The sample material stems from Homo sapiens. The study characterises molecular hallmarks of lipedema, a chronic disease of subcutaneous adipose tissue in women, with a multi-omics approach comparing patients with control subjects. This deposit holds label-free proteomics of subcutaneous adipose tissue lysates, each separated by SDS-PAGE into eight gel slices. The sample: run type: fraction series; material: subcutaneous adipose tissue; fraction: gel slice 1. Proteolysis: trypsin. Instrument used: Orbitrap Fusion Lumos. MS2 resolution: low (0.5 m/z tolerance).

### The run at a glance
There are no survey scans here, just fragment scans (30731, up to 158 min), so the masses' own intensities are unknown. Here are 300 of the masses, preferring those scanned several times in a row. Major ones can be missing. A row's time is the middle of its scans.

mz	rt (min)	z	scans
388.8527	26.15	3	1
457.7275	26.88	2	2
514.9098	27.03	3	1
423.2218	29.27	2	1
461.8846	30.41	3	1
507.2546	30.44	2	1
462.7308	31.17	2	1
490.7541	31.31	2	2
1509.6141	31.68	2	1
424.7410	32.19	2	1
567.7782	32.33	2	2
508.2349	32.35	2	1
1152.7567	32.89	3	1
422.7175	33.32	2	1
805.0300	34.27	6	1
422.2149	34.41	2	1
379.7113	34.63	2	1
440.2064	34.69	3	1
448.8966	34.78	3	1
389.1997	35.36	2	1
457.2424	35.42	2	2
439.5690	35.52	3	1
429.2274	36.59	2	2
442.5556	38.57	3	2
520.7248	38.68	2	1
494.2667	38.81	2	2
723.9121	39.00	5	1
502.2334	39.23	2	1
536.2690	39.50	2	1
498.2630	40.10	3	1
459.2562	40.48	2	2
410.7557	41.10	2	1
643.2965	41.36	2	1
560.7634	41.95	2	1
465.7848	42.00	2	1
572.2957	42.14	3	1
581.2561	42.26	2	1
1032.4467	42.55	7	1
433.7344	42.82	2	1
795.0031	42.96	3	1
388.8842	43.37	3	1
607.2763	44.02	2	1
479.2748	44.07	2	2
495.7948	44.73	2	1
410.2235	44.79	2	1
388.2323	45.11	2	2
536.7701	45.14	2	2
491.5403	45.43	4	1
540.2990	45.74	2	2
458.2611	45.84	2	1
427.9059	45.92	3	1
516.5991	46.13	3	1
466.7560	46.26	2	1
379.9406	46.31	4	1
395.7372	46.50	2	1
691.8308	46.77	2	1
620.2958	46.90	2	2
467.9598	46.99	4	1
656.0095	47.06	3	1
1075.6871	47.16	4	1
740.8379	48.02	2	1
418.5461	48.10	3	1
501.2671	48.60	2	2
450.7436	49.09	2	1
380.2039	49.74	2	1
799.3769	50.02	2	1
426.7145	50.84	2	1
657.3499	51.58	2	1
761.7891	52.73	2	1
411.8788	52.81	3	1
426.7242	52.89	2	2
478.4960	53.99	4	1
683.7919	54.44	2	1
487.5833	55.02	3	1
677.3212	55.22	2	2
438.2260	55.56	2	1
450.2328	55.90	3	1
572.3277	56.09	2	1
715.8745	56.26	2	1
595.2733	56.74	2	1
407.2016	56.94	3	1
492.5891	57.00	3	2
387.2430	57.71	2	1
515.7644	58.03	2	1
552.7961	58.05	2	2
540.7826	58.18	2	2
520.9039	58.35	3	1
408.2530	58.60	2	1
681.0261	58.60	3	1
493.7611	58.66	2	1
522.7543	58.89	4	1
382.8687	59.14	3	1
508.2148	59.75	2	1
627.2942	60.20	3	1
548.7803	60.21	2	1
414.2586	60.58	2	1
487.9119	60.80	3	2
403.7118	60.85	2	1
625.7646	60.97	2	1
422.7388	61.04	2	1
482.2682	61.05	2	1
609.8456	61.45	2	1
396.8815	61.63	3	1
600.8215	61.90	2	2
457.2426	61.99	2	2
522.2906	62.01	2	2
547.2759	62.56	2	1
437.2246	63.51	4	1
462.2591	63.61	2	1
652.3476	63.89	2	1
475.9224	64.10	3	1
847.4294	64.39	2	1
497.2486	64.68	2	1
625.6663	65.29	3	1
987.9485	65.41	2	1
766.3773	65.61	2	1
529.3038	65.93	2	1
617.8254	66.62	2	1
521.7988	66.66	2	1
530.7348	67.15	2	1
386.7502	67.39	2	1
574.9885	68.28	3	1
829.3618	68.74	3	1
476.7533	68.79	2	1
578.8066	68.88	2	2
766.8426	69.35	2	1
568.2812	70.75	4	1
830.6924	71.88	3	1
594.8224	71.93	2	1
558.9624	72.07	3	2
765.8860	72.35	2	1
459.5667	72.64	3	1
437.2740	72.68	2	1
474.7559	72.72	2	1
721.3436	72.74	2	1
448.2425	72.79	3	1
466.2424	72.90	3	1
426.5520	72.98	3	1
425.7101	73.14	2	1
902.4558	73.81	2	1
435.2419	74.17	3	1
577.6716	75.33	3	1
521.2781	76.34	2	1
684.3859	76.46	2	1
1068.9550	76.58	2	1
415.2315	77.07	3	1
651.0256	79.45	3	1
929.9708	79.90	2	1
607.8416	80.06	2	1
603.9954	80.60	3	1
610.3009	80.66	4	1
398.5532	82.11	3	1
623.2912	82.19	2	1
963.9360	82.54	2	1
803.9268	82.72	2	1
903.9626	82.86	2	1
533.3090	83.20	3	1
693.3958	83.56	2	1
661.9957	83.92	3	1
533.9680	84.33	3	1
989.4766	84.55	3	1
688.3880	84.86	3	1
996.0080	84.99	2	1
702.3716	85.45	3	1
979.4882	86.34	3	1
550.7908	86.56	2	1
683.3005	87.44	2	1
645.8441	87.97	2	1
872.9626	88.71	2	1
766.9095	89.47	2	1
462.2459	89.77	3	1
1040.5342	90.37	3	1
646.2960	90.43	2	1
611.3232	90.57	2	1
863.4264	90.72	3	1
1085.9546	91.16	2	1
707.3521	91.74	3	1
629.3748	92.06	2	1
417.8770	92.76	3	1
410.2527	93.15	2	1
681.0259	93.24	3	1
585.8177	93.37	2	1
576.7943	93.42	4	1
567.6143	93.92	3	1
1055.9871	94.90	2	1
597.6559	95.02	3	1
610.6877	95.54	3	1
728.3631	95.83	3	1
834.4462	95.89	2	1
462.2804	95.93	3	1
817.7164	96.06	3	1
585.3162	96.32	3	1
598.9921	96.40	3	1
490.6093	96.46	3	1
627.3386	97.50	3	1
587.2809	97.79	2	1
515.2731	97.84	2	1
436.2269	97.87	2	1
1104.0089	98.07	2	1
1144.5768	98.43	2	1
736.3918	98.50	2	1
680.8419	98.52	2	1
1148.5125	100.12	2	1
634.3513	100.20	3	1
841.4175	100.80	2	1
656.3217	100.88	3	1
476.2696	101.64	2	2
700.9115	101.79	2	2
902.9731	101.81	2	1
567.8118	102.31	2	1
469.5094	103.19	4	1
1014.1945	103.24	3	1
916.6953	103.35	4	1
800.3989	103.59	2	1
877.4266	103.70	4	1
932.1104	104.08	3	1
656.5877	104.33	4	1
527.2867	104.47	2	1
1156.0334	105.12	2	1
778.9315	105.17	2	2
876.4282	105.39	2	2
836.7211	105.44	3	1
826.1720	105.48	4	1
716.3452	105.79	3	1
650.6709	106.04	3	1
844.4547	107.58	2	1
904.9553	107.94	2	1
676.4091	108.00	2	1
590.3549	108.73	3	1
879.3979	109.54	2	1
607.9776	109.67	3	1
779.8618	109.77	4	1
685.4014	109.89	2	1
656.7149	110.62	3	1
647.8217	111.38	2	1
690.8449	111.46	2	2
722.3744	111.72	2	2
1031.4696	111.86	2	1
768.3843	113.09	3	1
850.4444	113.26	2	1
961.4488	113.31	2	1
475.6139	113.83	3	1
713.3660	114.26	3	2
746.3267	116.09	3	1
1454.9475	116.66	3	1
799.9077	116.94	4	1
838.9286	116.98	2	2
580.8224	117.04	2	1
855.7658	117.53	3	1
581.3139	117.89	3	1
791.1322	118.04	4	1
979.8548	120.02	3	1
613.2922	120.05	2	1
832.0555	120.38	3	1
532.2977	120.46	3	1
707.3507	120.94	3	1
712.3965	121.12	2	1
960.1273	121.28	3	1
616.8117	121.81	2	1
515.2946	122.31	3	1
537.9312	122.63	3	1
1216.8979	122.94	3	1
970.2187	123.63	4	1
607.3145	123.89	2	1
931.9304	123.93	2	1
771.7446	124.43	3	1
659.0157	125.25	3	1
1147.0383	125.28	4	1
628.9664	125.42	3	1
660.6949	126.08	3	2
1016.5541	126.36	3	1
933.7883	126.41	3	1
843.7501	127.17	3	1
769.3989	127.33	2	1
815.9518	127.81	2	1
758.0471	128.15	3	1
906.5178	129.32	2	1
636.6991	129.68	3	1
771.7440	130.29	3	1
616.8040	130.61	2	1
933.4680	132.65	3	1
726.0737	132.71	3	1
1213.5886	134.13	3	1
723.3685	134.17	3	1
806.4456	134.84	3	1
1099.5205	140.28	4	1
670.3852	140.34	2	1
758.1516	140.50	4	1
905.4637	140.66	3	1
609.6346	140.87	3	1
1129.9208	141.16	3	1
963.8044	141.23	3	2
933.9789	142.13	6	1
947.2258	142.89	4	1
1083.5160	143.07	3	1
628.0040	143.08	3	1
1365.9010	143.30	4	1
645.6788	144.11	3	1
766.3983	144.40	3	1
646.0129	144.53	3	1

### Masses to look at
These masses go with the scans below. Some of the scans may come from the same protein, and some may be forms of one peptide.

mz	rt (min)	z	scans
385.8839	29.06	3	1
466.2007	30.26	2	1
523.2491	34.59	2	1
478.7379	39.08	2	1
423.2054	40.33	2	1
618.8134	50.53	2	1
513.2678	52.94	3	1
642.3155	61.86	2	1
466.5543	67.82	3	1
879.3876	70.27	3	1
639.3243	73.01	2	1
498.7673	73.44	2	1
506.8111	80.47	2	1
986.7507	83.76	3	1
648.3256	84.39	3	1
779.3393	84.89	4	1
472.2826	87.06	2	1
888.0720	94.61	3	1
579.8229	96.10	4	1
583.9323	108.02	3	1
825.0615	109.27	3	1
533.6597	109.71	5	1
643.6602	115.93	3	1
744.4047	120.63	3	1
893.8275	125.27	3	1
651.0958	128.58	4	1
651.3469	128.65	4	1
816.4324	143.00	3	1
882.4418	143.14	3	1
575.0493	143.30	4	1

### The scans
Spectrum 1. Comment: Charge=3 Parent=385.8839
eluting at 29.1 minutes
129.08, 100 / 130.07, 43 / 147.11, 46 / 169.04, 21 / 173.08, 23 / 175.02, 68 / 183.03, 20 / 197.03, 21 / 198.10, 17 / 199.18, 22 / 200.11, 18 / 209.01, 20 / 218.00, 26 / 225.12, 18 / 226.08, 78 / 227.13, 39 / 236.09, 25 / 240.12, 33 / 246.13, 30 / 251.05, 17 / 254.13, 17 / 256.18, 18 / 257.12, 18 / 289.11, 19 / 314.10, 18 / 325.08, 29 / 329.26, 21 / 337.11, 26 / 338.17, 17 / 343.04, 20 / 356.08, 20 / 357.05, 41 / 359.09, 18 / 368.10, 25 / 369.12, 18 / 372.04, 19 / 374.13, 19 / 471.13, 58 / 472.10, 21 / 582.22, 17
Annotated peaks: 147.11 -> y1 +K, 246.13 -> y2 +V, 374.13 -> y3 +Q, 471.13 -> y4 +P, 257.12 -> b2 +KK, 372.04 -> b3 +D, 240.12 -> b2-17, 129.08 -> y1-18 or b2^2, 472.10 -> y4 M+1
Peptide matches:
1. KKDSPEPQVK (near certain)
Protein: Calmin (CLMN, Q96JQ2)

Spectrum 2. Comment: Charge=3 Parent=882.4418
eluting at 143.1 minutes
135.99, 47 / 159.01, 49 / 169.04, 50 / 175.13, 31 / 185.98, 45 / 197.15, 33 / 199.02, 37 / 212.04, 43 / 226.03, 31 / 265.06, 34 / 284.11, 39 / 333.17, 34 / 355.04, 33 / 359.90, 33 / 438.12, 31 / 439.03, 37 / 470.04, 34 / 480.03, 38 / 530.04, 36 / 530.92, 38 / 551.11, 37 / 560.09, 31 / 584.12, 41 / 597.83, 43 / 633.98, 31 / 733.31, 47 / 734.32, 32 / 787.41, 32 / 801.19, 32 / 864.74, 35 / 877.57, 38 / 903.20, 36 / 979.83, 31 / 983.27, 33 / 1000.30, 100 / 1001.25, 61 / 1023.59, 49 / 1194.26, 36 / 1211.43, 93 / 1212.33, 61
Annotated peaks: 175.13 -> y1 +R, 439.03 -> y3 +TY, 733.31 -> y5 +FF, 903.20 -> y7 +GI, 1000.30 -> y8 +P, 1211.43 -> y10 +PN, 979.83 -> y18^2, 185.98 -> b2 +GQ, 787.41 -> b7, 135.99 -> Y immonium, 1001.25 -> y8 M+1, 1212.33 -> y10 M+1
Peptide matches:
1. GQM[+15.9949]LLEVSYGGSPVPNPGIFFTYR (very likely)
Protein: Plexin-B2 (PLXNB2, O15031)

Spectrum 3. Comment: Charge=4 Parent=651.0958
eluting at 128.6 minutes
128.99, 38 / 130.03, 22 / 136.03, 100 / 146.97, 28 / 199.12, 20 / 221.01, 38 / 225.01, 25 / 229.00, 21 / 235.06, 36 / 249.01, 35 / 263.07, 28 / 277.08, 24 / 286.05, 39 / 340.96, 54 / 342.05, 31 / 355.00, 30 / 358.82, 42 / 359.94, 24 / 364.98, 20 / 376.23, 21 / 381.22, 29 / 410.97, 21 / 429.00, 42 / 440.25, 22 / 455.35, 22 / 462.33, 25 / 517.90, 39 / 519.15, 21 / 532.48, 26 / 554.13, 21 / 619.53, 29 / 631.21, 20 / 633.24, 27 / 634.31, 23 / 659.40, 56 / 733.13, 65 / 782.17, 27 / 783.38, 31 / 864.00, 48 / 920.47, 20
Annotated peaks: 146.97 -> y1 +K, 381.22 -> y3 +FS, 659.40 -> y11^2, 733.13 -> y12^2 +F, 782.17 -> y13^2 +V, 864.00 -> y14^2 +Y, 920.47 -> y15^2 +I, 286.05 -> b3 +LGD, 128.99 -> y1-18, 462.33 -> y4-18, 631.21 -> b6-18, 136.03 -> Y immonium
Peptide matches:
1. LGDLSYLIYVFPDRPKDEVFSK (very likely)
Protein: Signal transducer and activator of transcription 5A (STAT5A, P42229)

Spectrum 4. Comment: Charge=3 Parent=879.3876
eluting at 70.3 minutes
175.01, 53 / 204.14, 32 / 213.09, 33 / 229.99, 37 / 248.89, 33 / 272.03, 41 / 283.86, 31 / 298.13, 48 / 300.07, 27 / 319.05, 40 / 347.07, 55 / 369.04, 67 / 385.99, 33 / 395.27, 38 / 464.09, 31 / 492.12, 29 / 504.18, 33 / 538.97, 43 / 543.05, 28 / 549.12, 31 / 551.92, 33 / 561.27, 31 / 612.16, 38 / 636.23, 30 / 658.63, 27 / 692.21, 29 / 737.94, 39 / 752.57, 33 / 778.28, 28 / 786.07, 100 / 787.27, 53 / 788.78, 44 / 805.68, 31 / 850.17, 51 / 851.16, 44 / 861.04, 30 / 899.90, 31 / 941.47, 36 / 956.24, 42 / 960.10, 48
Annotated peaks: no assignments
Peptide matches: no peptide assigned

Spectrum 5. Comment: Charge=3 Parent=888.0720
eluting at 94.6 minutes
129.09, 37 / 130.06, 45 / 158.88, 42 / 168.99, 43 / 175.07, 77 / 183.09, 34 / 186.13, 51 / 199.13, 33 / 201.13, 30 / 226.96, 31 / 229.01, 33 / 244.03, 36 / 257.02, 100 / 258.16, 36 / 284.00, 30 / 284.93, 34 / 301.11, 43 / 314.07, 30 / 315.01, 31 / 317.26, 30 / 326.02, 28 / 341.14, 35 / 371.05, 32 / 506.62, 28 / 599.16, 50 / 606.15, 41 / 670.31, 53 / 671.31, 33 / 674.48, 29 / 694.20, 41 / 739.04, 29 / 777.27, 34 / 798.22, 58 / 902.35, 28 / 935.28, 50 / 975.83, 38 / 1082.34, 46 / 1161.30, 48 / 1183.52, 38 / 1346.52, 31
Annotated peaks: 175.07 -> y1 +R, 599.16 -> y5, 670.31 -> y6 +A, 798.22 -> y7 +Q, 935.28 -> y8 +H, 1082.34 -> y9 +F, 1183.52 -> y10 +T, 1346.52 -> y11 +Y, 186.13 -> b2 +AN, 301.11 -> b3 +D, 284.00 -> b3-17
Peptide matches:
1. ANDSDQGAN[+0.9840]AEIEYTFHQAPEVVR (toss-up)
2. ANDSDQ[+0.9840]GANAEIEYTFHQAPEVVR (long shot)
The doubt is over which residue is modified.
Protein: Protocadherin-1 (PCDH1, Q08174), if the peptide is right

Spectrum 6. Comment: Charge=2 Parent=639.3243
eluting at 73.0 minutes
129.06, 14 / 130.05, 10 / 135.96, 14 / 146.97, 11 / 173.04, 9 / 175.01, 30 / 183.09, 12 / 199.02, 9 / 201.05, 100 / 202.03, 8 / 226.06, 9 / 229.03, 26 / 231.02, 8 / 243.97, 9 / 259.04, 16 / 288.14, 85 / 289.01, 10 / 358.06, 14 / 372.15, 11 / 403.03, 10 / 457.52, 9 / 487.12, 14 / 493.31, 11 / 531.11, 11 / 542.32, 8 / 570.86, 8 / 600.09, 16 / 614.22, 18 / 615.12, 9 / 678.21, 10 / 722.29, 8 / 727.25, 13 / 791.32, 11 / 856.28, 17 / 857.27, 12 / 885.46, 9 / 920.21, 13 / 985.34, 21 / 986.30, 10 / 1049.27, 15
Annotated peaks: 175.01 -> y1 +R, 288.14 -> y2 +I, 403.03 -> y3 +D, 531.11 -> y4 +K, 678.21 -> y5 +M[+15.9949], 791.32 -> y6 +I, 1049.27 -> y8 +EE, 229.03 -> b2 +DI, 358.06 -> b3 +E, 487.12 -> b4 +E, 600.09 -> b5 +I, 201.05 -> a2
Peptide matches:
1. DIEEIM[+15.9949]KDIR (near certain)
Protein: Laminin subunit gamma-1 (LAMC1, P11047)

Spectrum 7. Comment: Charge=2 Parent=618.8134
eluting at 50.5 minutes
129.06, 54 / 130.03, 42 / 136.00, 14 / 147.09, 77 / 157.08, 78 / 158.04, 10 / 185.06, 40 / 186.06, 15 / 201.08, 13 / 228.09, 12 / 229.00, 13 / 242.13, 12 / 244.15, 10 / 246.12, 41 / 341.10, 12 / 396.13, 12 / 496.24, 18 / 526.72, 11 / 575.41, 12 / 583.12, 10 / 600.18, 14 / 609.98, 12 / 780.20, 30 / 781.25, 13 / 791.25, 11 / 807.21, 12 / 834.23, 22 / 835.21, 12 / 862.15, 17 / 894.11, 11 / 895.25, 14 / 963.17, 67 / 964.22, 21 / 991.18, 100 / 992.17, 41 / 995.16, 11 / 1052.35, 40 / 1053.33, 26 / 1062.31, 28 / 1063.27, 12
Annotated peaks: 147.09 -> y1 +K, 244.15 -> y2 +P, 780.20 -> b7, 129.06 -> y1-18, 242.13 -> b2-18, 609.98 -> prec-18^2, 781.25 -> b7 M+1
Peptide matches:
1. QMASM[+15.9949]SKGRPK (likely)
Protein: Coiled-coil domain-containing protein 188 (CCDC188, H7C350), if the peptide is right

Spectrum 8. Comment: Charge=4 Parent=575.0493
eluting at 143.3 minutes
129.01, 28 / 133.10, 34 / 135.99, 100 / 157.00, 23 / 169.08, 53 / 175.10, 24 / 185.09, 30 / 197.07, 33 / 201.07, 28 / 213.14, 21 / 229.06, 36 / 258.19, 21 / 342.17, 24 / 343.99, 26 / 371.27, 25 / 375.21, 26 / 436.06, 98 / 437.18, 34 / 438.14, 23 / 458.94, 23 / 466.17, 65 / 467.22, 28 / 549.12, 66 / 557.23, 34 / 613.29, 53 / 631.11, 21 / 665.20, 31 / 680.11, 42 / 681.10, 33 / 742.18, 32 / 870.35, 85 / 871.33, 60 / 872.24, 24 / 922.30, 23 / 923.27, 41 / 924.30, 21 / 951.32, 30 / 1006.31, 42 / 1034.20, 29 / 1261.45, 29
Annotated peaks: 175.10 -> y1 +R, 436.06 -> y3 +FN, 549.12 -> y4 +I, 680.11 -> y5 +M, 923.27 -> y7 +DQ, 466.17 -> b4, 613.29 -> b5 +F, 371.27 -> b6^2 +Q, 870.35 -> b7 +E, 1261.45 -> b10 +YLD, 631.11 -> b10^2, 157.00 -> y1-18, 922.30 -> b15-18^2, 129.01 -> a1, 135.99 -> Y immonium, 437.18 -> y3 M+1, 467.22 -> b4 M+1, 871.33 -> b7 M+1, 924.30 -> y7 M+1
Peptide matches:
1. RPVLFQEYLDIDQMIFNR (near certain)
Protein: Amine oxidase [copper-containing] 3 (AOC3, Q16853)

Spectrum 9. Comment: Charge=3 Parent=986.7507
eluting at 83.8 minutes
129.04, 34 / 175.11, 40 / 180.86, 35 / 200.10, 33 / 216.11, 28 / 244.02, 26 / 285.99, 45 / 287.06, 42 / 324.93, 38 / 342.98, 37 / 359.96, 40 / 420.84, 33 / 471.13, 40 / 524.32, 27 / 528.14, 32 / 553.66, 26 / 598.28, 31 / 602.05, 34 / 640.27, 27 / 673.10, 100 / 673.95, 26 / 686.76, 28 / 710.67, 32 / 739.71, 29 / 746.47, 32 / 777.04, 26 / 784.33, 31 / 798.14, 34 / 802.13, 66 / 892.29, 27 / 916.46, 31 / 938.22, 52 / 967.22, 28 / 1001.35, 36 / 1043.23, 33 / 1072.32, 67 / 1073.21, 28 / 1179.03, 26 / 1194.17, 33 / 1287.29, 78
Annotated peaks: 359.96 -> y3 +NAR, 602.05 -> y5 +EI, 802.13 -> y7 +EA, 1001.35 -> y9 +AQ, 1072.32 -> y10 +A, 1287.29 -> y12 +SQ, 129.04 -> b2^2 +KQ, 244.02 -> b4^2 +DD, 524.32 -> b9^2, 1194.17 -> b10 +M[+15.9949], 1179.03 -> b22^2, 342.98 -> y3-17, 673.10 -> y6 or b6, 1073.21 -> y10 M+1
Peptide matches:
1. KQDDADQDMM[+15.9949]MAGM[+15.9949]ASQAAQEAEINAR (long shot)
2. KQDDADQDMM[+15.9949]M[+15.9949]AGMASQAAQEAEINAR (long shot)
3. KQDDADQDM[+15.9949]MM[+15.9949]AGMASQAAQEAEINAR (long shot)
4. KQDDADQDMMM[+15.9949]AGM[+15.9949]ASQAAQEAEINAR (long shot)
The doubt is over which residue is modified.
Protein: Laminin subunit gamma-1 (LAMC1, P11047), if the peptide is right

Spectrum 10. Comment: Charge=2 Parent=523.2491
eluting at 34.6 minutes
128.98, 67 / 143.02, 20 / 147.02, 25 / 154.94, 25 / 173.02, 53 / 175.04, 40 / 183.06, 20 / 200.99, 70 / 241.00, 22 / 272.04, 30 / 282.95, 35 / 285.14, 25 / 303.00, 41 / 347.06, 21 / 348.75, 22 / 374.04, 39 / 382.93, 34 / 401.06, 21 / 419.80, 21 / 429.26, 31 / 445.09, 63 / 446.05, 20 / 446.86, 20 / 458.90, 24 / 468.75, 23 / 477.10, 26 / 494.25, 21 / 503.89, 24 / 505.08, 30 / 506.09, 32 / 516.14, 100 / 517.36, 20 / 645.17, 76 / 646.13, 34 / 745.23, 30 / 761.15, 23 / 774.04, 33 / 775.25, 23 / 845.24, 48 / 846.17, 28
Annotated peaks: 175.04 -> y1 +R, 303.00 -> y3 +GA, 374.04 -> y4 +A, 445.09 -> y5 +A, 516.14 -> y6 +A, 645.17 -> y7 +E, 774.04 -> y8 +E, 845.24 -> y9 +A, 458.90 -> y10^2 +A, 200.99 -> b2 +EA, 272.04 -> b3 +A, 401.06 -> b4 +E, 183.06 -> b2-18, 382.93 -> b4-18, 173.02 -> a2, 446.05 -> y5 M+1, 646.13 -> y7 M+1, 846.17 -> y9 M+1
Peptide matches:
1. EAAEEAAAGAR (near certain)
Protein: KN motif and ankyrin repeat domain-containing protein 3 (KANK3, Q6NY19)

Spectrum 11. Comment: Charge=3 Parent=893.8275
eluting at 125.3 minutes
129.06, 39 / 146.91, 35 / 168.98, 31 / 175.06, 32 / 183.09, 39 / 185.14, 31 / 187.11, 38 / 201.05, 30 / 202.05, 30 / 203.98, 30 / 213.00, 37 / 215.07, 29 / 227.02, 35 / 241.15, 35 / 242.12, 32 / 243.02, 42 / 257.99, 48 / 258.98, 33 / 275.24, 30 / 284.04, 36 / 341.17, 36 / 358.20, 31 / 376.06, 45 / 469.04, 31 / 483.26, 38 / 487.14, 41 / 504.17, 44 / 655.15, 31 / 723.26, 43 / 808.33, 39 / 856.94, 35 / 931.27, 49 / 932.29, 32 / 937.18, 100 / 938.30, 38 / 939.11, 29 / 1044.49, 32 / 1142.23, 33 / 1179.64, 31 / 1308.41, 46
Annotated peaks: 146.91 -> y1 +K, 275.24 -> y2 +Q, 376.06 -> y3 +T, 504.17 -> y4 +Q, 931.27 -> y8, 215.07 -> b2 +LT, 808.33 -> b8, 937.18 -> b9 +E, 469.04 -> b9^2, 1179.64 -> b11 +LE, 1308.41 -> b12 +E, 655.15 -> b12^2, 187.11 -> a2, 284.04 -> a3, 932.29 -> y8 M+1, 938.30 -> b9 M+1
Peptide matches:
1. LTPRPTAAELEEVLQVNSLIQTQK as its M+1 isotope (long shot)
2. LTPRPTAAELEEVLQVN[+0.9840]SLIQTQK (long shot)
Protein: Extended synaptotagmin-1 (ESYT1, Q9BSJ8), if the peptide is right

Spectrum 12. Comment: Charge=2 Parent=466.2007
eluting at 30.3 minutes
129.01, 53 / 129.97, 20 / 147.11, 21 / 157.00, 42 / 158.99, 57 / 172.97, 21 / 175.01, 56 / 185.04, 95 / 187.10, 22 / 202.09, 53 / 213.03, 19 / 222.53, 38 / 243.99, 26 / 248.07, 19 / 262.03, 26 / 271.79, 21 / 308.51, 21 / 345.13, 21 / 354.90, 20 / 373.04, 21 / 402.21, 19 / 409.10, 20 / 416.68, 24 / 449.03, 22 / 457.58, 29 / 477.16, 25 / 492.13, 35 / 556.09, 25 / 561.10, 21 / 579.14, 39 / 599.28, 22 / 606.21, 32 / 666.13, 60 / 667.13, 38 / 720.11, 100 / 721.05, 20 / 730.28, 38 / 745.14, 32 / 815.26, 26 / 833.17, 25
Annotated peaks: 175.01 -> y1 +R, 262.03 -> y2 +S, 409.10 -> y3 +M[+15.9949], 556.09 -> y4 +F, 730.28 -> y6 +SS, 202.09 -> b2 +SN, 157.00 -> y1-18, 243.99 -> y2-18, 185.04 -> b2-17
Peptide matches:
1. SNSSFM[+15.9949]SR (near certain)
Protein: Extended synaptotagmin-1 (ESYT1, Q9BSJ8)

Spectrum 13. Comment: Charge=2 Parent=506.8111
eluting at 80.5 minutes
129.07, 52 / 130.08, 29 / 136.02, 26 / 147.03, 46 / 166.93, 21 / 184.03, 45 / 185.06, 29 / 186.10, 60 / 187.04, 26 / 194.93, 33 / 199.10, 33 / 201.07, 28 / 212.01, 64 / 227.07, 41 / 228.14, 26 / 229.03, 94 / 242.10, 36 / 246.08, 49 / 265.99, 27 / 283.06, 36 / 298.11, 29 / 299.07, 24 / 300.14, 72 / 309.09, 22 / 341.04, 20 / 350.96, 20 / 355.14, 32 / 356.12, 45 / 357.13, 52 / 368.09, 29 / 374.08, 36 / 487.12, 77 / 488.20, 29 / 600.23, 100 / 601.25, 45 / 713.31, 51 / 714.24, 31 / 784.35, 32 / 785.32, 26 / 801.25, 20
Annotated peaks: 147.03 -> y1 +K, 487.12 -> y4 +RPS, 600.23 -> y5 +L, 713.31 -> y6 +L, 357.13 -> y6^2, 784.35 -> y7 +A, 229.03 -> b2 +DL, 300.14 -> b3 +A, 201.07 -> a2, 488.20 -> y4 M+1, 601.25 -> y5 M+1, 714.24 -> y6 M+1
Peptide matches:
1. DLALLRPSK (near certain)
Protein: Pecanex-like protein 3 (PCNX3, Q9H6A9)

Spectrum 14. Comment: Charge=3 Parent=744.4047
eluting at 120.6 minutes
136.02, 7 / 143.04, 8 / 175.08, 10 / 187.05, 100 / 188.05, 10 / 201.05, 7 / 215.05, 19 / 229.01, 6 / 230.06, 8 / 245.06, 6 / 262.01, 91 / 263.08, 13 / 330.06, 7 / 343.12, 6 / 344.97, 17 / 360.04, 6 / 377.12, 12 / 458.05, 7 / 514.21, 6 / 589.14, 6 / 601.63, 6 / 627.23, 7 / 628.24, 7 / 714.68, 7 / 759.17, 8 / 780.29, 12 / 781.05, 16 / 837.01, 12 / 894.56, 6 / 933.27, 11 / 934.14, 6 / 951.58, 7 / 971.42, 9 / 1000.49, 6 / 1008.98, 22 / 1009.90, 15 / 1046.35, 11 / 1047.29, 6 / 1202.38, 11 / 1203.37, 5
Annotated peaks: 759.17 -> y13^2, 837.01 -> y14^2 +R, 229.01 -> b2 +DI, 230.06 -> b4^2 +ET, 514.21 -> b9^2, 201.05 -> a2, 330.06 -> a3
Peptide matches:
1. DIETVRSLIDRTIDEVVEK as its M+1 isotope (long shot)
Protein: Presequence protease, mitochondrial (PITRM1, Q5JRX3), if the peptide is right

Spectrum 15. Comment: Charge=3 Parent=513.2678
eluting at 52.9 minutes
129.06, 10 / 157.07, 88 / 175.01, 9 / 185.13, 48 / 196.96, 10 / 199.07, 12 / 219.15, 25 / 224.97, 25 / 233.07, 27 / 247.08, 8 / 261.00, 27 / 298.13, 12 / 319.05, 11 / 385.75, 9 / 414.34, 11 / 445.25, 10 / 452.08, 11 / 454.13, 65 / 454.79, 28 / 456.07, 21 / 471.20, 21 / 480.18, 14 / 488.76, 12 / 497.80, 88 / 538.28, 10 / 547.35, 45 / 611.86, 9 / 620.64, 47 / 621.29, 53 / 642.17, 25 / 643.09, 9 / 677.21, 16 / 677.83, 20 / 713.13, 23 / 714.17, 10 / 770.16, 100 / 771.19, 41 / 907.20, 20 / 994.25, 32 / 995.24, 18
Annotated peaks: 175.01 -> y1 +R, 319.05 -> y3 +SG, 456.07 -> y4 +H, 642.17 -> y6 +GE, 713.13 -> y7 +A, 770.16 -> y8 +G, 385.75 -> y8^2, 907.20 -> y9 +H, 454.13 -> y9^2, 994.25 -> y10 +S, 497.80 -> y10^2, 547.35 -> y11^2 +V, 621.29 -> y12^2 +F, 414.34 -> y12^3, 677.21 -> y13^2 +I, 452.08 -> y13^3, 185.13 -> b2 +AL, 298.13 -> b3 +I, 538.28 -> y11-18^2, 611.86 -> y12-18^2, 157.07 -> a2, 445.25 -> b4 or y9-18^2, 643.09 -> y6 M+1, 714.17 -> y7 M+1, 771.19 -> y8 M+1, 995.24 -> y10 M+1
Peptide matches:
1. ALIFVSHGAGEHSGR (near certain)
Protein: Monoglyceride lipase (MGLL, Q99685)

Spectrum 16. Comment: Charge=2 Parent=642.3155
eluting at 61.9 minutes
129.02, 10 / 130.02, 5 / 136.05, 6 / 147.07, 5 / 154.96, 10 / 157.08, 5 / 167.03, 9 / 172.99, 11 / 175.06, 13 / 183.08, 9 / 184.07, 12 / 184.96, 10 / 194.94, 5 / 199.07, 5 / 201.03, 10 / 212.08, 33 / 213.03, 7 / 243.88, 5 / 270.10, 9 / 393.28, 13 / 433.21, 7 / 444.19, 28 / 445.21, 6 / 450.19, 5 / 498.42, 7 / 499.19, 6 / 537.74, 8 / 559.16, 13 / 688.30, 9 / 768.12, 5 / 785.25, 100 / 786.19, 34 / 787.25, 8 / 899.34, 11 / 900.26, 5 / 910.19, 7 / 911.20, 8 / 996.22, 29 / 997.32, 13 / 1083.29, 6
Annotated peaks: 175.06 -> y1 +R, 444.19 -> y4 +GIV, 559.16 -> y5 +D, 688.30 -> y6 +E, 785.25 -> y7 +P, 393.28 -> y7^2, 899.34 -> y8 +N, 450.19 -> y8^2, 996.22 -> y9 +P, 201.03 -> b2 +EA, 157.08 -> y1-18, 183.08 -> b2-18, 270.10 -> b3-18, 172.99 -> a2, 445.21 -> y4 M+1, 786.19 -> y7 M+1, 900.26 -> y8 M+1, 997.32 -> y9 M+1
Peptide matches:
1. EASPNPEDGIVR (near certain)
Protein: Plexin-B2 (PLXNB2, O15031)

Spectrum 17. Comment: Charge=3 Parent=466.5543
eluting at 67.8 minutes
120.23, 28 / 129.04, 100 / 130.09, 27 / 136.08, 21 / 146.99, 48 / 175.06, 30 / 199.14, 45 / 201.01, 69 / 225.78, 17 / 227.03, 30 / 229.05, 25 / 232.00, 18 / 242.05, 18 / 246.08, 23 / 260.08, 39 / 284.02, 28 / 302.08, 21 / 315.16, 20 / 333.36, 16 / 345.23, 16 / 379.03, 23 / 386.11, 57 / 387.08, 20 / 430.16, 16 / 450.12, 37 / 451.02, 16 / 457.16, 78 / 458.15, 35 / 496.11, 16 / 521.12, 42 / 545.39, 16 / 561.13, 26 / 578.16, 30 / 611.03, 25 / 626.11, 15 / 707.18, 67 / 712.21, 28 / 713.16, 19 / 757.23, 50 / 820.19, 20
Annotated peaks: 175.06 -> y1 +R, 232.00 -> y2 +G, 379.03 -> y3 +M[+15.9949], 450.12 -> y4 +A, 225.78 -> y4^2, 521.12 -> y5 +A, 315.16 -> b5^2, 227.03 -> b2-18, 496.11 -> b4-18, 712.21 -> b6-18, 430.16 -> b7-18^2, 120.23 -> F immonium
Peptide matches:
1. EDLRDTFAAM[+15.9949]GR (near certain)
Protein: Myosin regulatory light chain 11 (MYL11, Q96A32)

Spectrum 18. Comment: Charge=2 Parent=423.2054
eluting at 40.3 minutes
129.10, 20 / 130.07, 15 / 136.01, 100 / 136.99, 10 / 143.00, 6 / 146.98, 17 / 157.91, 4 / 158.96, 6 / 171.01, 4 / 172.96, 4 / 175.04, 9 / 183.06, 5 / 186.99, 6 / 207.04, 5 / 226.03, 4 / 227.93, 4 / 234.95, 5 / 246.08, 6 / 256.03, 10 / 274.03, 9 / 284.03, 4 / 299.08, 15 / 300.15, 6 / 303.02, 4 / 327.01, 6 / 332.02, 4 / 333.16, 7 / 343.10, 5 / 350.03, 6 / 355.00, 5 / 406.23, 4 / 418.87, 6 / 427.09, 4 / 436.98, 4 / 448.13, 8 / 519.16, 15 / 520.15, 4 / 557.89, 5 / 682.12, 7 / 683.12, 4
Annotated peaks: 146.98 -> y1 +K, 246.08 -> y2 +V, 333.16 -> y3 +S, 448.13 -> y4 +D, 519.16 -> y5 +A, 327.01 -> b2 +YY, 129.10 -> y1-18, 299.08 -> a2, 520.15 -> y5 M+1
Peptide matches:
1. YYADSVK (very likely)
Protein: Immunoglobulin alpha-2 heavy chain (P0DOX2) (or a close relative)

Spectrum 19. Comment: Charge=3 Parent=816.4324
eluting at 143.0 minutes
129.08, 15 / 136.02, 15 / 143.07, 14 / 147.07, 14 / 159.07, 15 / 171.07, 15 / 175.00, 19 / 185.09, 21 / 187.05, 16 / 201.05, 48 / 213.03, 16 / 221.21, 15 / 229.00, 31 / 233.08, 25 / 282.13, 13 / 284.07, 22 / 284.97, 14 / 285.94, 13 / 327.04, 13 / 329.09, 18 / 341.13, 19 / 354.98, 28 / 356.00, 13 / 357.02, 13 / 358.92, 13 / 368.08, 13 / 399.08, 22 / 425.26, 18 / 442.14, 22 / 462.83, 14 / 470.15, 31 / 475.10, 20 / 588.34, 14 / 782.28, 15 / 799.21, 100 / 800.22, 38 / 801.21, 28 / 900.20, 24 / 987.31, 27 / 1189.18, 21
Annotated peaks: 175.00 -> y1 +R, 475.10 -> y4 +NSV, 588.34 -> y5 +I, 799.21 -> y7 +PN, 900.20 -> y8 +T, 987.31 -> y9 +S, 229.00 -> b2 +DL, 399.08 -> b4 +LG, 470.15 -> b5 +A, 782.28 -> y7-17, 201.05 -> a2, 442.14 -> a5, 136.02 -> Y immonium, 800.22 -> y7 M+1
Peptide matches:
1. DLLGAISGIASPYTTSTPNINSVR (very likely)
Protein: Dedicator of cytokinesis protein 9 (DOCK9, Q9BZ29)

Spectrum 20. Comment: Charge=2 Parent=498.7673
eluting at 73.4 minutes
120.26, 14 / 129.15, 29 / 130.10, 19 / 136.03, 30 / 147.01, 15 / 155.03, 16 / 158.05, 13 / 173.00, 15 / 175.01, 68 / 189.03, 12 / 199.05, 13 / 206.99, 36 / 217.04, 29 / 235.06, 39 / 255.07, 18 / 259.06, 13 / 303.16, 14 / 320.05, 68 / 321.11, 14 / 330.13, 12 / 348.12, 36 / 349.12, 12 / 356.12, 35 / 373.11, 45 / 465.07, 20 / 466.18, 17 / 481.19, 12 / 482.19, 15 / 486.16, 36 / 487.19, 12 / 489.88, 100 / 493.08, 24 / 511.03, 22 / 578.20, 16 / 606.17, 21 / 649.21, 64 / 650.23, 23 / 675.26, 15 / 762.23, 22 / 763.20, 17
Annotated peaks: 175.01 -> y1 +R, 578.20 -> y5, 649.21 -> y6 +A, 762.23 -> y7 +L, 235.06 -> b2 +YA, 348.12 -> b3 +L, 675.26 -> b7, 217.04 -> b2-18, 330.13 -> b3-18, 206.99 -> a2, 320.05 -> a3, 489.88 -> prec-18^2, 650.23 -> y6 M+1
Peptide matches:
1. YALAAGQFR (near certain)
Protein: Spermatogenesis-associated protein 16 (SPATA16, Q9BXB7)

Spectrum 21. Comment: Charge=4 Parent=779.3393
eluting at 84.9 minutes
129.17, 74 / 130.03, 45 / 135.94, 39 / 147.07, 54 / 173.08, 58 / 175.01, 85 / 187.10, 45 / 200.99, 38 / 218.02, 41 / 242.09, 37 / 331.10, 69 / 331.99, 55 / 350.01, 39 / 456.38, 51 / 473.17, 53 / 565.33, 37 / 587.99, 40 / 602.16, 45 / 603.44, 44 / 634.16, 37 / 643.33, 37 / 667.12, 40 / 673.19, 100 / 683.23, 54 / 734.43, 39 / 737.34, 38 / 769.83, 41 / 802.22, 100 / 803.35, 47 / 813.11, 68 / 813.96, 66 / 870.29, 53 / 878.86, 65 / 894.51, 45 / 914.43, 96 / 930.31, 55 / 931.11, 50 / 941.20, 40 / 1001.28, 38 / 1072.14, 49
Annotated peaks: 175.01 -> y1 +R, 473.17 -> y4 +INA, 602.16 -> y5 +E, 673.19 -> y6 +A, 802.22 -> y7 +E, 930.31 -> y8 +Q, 1001.28 -> y9 +A, 813.11 -> b14^2, 878.86 -> b15^2 +M, 914.43 -> b16^2 +A, 803.35 -> y7 M+1
Peptide matches:
1. RKQDDADQDM[+15.9949]M[+15.9949]MAGMASQAAQEAEINAR (long shot)
2. RKQDDADQDMM[+15.9949]M[+15.9949]AGMASQAAQEAEINAR (long shot)
3. RKQDDADQDM[+15.9949]MM[+15.9949]AGMASQAAQEAEINAR (long shot)
The doubt is over which residue is modified.
Protein: Laminin subunit gamma-1 (LAMC1, P11047), if the peptide is right

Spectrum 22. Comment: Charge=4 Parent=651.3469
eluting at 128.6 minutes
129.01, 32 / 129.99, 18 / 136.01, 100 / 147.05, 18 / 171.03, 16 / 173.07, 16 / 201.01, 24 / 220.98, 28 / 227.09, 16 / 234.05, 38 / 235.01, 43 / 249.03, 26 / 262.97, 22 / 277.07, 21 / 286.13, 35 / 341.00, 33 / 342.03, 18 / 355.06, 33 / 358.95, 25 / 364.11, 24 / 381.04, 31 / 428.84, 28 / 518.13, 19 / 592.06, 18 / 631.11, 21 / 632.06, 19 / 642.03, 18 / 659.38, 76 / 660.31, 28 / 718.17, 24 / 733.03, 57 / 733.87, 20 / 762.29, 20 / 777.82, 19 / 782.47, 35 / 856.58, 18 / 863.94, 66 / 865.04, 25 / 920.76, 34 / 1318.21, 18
Annotated peaks: 147.05 -> y1 +K, 234.05 -> y2 +S, 381.04 -> y3 +F, 659.38 -> y11^2, 733.03 -> y12^2 +F, 782.47 -> y13^2 +V, 863.94 -> y14^2 +Y, 920.76 -> y15^2 +I, 171.03 -> b2 +LG, 286.13 -> b3 +D, 762.29 -> b7, 129.01 -> y1-18, 364.11 -> y3-17, 631.11 -> b6-18, 136.01 -> Y immonium
Peptide matches:
1. LGDLSYLIYVFPDRPKDEVFSK as its M+1 isotope (very likely)
Protein: Signal transducer and activator of transcription 5A (STAT5A, P42229)

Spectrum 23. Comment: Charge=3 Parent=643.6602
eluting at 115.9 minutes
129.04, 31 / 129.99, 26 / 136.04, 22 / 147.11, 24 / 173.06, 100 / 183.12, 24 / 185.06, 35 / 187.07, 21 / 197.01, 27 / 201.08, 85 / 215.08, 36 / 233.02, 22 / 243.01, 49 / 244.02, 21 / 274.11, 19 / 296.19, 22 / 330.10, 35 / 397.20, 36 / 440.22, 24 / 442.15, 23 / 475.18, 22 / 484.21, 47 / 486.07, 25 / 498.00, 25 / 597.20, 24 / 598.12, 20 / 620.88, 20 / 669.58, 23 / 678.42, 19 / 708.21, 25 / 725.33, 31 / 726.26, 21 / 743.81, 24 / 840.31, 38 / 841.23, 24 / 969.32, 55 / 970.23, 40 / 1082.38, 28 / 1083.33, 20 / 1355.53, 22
Annotated peaks: 147.11 -> y1 +K, 397.20 -> y3 +HL, 484.21 -> y4 +S, 597.20 -> y5 +L, 725.33 -> y6 +Q, 840.31 -> y7 +D, 969.32 -> y8 +E, 1082.38 -> y9 +L, 620.88 -> y11^2 +GT, 1355.53 -> y12 +N[+0.9840], 678.42 -> y12^2, 743.81 -> y13^2 +M, 201.08 -> b2 +IS, 129.04 -> y1-18, 708.21 -> y6-17, 183.12 -> b2-18, 296.19 -> b3-18, 173.06 -> a2, 243.01 -> y4^2 or y2-17, 841.23 -> y7 M+1, 970.23 -> y8 M+1, 1083.33 -> y9 M+1
Peptide matches:
1. ISIEMN[+0.9840]GTLEDQLSHLK (near certain)
Protein: Alpha-actinin-4 (ACTN4, O43707)

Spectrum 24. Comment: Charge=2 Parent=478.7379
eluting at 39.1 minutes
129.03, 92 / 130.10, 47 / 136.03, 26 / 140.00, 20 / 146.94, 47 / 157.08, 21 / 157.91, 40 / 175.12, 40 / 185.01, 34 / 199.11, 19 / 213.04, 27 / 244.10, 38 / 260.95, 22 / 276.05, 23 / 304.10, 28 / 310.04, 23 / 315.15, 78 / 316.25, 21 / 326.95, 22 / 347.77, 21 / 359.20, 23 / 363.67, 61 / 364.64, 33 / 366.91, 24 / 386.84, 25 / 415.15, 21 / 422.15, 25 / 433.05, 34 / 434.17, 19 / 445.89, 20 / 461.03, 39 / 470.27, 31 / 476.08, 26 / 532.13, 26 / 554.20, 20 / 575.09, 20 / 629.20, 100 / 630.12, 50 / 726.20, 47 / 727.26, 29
Annotated peaks: 175.12 -> y1 +R, 304.10 -> y2 +E, 433.05 -> y3 +E, 532.13 -> y4 +V, 629.20 -> y5 +P, 315.15 -> y5^2, 726.20 -> y6 +P, 363.67 -> y6^2, 157.08 -> y1-18, 415.15 -> y3-18, 213.04 -> b2-18, 310.04 -> b3-18, 630.12 -> y5 M+1, 727.26 -> y6 M+1
Peptide matches:
1. ETPPVEER (near certain)
Protein: a variant or close relative of Titin (TTN, Q8WZ42)

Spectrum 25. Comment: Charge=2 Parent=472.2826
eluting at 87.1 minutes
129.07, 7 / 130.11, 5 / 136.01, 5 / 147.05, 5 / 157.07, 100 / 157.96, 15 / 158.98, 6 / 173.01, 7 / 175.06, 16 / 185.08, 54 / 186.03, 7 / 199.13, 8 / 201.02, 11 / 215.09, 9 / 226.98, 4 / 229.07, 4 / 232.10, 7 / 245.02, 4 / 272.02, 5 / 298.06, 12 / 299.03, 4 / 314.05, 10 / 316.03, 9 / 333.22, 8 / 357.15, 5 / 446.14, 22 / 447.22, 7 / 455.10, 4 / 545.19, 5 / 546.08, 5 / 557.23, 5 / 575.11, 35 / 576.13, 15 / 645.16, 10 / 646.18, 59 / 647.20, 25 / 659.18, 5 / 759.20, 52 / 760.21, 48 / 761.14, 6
Annotated peaks: 175.06 -> y1 +R, 575.11 -> y5, 646.18 -> y6 +A, 759.20 -> y7 +L, 185.08 -> b2 +[+42.0106]-AA, 298.06 -> b3 +L, 557.23 -> y5-18, 157.07 -> a2 or y1-18, 576.13 -> y5 M+1, 647.20 -> y6 M+1
Peptide matches:
1. [+42.0106]-AALASSLIR (toss-up)
2. [+42.0106]-AAIASSLIR (toss-up)
Leucine and isoleucine cannot be told apart here.
Protein: Fibroblast growth factor 11 (FGF11, Q92914) (or a close relative)

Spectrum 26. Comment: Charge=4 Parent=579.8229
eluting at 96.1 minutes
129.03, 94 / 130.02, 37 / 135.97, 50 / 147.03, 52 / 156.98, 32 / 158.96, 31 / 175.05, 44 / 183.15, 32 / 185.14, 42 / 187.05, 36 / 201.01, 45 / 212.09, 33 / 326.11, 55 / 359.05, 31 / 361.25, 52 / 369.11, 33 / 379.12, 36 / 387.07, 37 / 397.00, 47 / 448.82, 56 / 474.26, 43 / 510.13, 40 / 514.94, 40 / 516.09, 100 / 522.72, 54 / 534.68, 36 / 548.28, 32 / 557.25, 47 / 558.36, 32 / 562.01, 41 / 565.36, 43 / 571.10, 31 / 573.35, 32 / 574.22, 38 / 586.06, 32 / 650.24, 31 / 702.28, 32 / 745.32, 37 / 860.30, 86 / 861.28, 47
Annotated peaks: 147.03 -> y1 +K, 361.25 -> y3 +TI, 474.26 -> y4 +I, 573.35 -> y5 +V, 745.32 -> y7 +GD, 860.30 -> y8 +N[+0.9840], 574.22 -> b6, 522.72 -> b10^2, 129.03 -> y1-18, 702.28 -> b7 or y13^2, 861.28 -> y8 M+1
Peptide matches:
1. KVAGM[+15.9949]AKPNMIISVN[+0.9840]GDVITIK (toss-up)
2. KVAGMAKPNM[+15.9949]IISVN[+0.9840]GDVITIK (long shot)
The doubt is over which residue is modified.
Protein: Fatty acid-binding protein, adipocyte (FABP4, P15090)

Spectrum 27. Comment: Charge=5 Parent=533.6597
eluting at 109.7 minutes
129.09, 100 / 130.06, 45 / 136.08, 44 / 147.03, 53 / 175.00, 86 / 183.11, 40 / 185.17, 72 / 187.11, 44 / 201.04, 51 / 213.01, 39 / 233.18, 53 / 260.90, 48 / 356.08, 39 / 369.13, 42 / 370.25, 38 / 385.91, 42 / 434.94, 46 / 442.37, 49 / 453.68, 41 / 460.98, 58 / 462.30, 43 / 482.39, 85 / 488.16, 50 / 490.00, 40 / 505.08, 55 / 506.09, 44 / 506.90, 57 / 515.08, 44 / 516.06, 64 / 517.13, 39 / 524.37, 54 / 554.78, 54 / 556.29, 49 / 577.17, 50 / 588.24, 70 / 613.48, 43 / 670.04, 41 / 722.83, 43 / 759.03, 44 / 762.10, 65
Annotated peaks: 175.00 -> y1 +R, 490.00 -> y4 +EGE, 577.17 -> y5 +S, 762.10 -> y7 +GQ, 722.83 -> y13^2, 260.90 -> b2 +M[+15.9949]L
Peptide matches:
1. M[+15.9949]LMGLDLLVFAHDHVGHGQSEGER (toss-up)
2. MLM[+15.9949]GLDLLVFAHDHVGHGQSEGER (long shot)
The doubt is over which residue is modified.
Protein: Monoglyceride lipase (MGLL, Q99685)

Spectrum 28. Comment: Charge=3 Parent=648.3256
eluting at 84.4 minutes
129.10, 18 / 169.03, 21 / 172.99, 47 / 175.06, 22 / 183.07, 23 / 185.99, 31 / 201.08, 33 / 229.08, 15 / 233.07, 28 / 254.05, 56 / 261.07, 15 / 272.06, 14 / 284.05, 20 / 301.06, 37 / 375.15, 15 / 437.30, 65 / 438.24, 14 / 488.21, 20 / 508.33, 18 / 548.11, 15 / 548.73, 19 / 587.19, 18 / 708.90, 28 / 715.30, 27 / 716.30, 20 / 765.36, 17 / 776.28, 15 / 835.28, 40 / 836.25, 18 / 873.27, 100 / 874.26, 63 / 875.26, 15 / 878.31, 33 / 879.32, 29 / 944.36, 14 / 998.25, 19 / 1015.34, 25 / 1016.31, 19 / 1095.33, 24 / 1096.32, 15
Annotated peaks: 175.06 -> y1 +R, 375.15 -> y3 +VT, 488.21 -> y4 +I, 587.19 -> y5 +V, 715.30 -> y6 +Q, 878.31 -> y7 +Y, 1015.34 -> y8 +H, 508.33 -> y8^2, 708.90 -> y12^2, 765.36 -> y13^2 +I, 185.99 -> b2 +GQ, 301.06 -> b3 +D, 169.03 -> b2-17, 284.05 -> b3-17, 776.28 -> b14-17^2 or b14-18^2, 1016.31 -> y8 M+1
Peptide matches:
1. GQDLIDNN[+0.9840]GHYQVIVTR (likely)
2. GQDLIDN[+0.9840]NGHYQVIVTR (long shot)
The doubt is over which residue is modified.
Protein: Titin (TTN, Q8WZ42)

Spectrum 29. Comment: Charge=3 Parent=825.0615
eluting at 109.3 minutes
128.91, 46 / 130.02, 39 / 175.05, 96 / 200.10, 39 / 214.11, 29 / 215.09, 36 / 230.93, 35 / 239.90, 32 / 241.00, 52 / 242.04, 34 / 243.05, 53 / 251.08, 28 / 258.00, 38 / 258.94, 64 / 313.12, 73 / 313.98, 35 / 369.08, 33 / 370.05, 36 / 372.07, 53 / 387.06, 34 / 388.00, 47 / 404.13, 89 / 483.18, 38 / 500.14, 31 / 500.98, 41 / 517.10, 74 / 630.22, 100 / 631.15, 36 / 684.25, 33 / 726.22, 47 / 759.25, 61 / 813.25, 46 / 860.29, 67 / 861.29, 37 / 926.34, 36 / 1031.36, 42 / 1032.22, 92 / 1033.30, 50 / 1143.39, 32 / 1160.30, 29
Annotated peaks: 175.05 -> y1 +R, 404.13 -> y3 +ND, 517.10 -> y4 +I, 630.22 -> y5 +L, 759.25 -> y6 +E, 860.29 -> y7 +T, 1031.36 -> y9 +GN, 313.12 -> b3 +IAQ, 214.11 -> b4^2 +L, 684.25 -> b6 +EE, 813.25 -> b7 +E, 926.34 -> b8 +L, 631.15 -> y5 M+1, 861.29 -> y7 M+1
Peptide matches:
1. IAQLEEELEEEQGNTELINDR as its M+1 isotope (very likely)
Protein: Myosin-9 (MYH9, P35579)

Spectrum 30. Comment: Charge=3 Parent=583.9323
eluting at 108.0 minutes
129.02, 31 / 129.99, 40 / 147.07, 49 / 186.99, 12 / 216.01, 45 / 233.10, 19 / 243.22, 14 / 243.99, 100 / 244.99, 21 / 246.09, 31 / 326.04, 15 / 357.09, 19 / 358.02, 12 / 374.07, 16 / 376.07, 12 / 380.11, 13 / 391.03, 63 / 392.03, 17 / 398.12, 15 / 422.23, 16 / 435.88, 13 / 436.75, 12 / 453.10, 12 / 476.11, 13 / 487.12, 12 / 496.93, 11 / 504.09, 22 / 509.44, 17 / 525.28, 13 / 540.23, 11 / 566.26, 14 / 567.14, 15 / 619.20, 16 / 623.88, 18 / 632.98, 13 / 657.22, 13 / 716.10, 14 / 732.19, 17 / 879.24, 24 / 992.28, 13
Annotated peaks: 504.09 -> y4, 619.20 -> y5 +D, 732.19 -> y6 +L, 879.24 -> y7 +M[+15.9949], 476.11 -> y8^2 +A, 243.99 -> b4^2, 435.88 -> b8^2, 509.44 -> b9^2 +M[+15.9949], 566.26 -> b10^2 +L, 487.12 -> b4 or y4-17
Peptide matches:
1. ELEDPESAM[+15.9949]LDTLDR (near certain)
Protein: Spermatogenesis-associated serine-rich protein 2 (SPATS2, Q86XZ4)

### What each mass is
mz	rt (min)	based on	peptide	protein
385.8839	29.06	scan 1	KKDSPEPQVK	CLMN
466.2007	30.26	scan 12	SNSSFM[+15.9949]SR	ESYT1
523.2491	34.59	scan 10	EAAEEAAAGAR	KANK3
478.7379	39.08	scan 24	ETPPVEER	a variant or close relative of TTN
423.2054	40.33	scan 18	YYADSVK	Immunoglobulin alpha-2 heavy chain (P0DOX2) (or a close relative)
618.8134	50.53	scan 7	QMASM[+15.9949]SKGRPK (uncertain)	CCDC188, if the peptide is right
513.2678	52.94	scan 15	ALIFVSHGAGEHSGR	MGLL
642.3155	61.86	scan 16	EASPNPEDGIVR	PLXNB2
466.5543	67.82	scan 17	EDLRDTFAAM[+15.9949]GR	MYL11
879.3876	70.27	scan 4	no label	-
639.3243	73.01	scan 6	DIEEIM[+15.9949]KDIR	LAMC1
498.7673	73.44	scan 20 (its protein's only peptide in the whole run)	YALAAGQFR	SPATA16 (rests on one peptide)
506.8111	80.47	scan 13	DLALLRPSK	PCNX3
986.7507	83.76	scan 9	KQDDADQDMM[+15.9949]MAGM[+15.9949]ASQAAQEAEINAR (only a guess)	LAMC1, if the peptide is right
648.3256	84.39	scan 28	GQDLIDNN[+0.9840]GHYQVIVTR (site uncertain)	TTN
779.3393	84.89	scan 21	RKQDDADQDM[+15.9949]M[+15.9949]MAGMASQAAQEAEINAR (only a guess)	LAMC1, if the peptide is right
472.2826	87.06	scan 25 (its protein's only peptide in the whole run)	[+42.0106]-AALASSLIR (I or L uncertain)	FGF11 (or a close relative) (rests on one peptide)
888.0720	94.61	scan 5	ANDSDQGAN[+0.9840]AEIEYTFHQAPEVVR (uncertain)	PCDH1, if the peptide is right
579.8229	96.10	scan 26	KVAGM[+15.9949]AKPNMIISVN[+0.9840]GDVITIK (site uncertain)	FABP4
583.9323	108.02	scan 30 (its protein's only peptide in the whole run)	ELEDPESAM[+15.9949]LDTLDR	SPATS2 (rests on one peptide)
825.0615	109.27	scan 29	IAQLEEELEEEQGNTELINDR as its M+1 isotope	MYH9
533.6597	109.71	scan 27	M[+15.9949]LMGLDLLVFAHDHVGHGQSEGER (site uncertain)	MGLL
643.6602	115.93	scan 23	ISIEMN[+0.9840]GTLEDQLSHLK	ACTN4
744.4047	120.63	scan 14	DIETVRSLIDRTIDEVVEK as its M+1 isotope (only a guess)	PITRM1, if the peptide is right
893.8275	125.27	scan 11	LTPRPTAAELEEVLQVNSLIQTQK as its M+1 isotope (only a guess)	ESYT1, if the peptide is right
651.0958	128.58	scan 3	LGDLSYLIYVFPDRPKDEVFSK	STAT5A
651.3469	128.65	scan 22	LGDLSYLIYVFPDRPKDEVFSK as its M+1 isotope	STAT5A
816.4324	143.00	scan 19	DLLGAISGIASPYTTSTPNINSVR	DOCK9
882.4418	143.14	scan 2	GQM[+15.9949]LLEVSYGGSPVPNPGIFFTYR	PLXNB2
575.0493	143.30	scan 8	RPVLFQEYLDIDQMIFNR	AOC3

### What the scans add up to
- Scans 2 and 16: 2 peptides of Plexin-B2 (PLXNB2, O15031). These scans cover residues 648-659 and 957-980 of its 1838 residues.
- Scans 15 and 27: 2 peptides of Monoglyceride lipase (MGLL, Q99685). These scans cover residues 43-57 and 64-87 of its 303 residues.
- Scans 24 and 28: 2 peptides of Titin (TTN, Q8WZ42) or of its close relatives.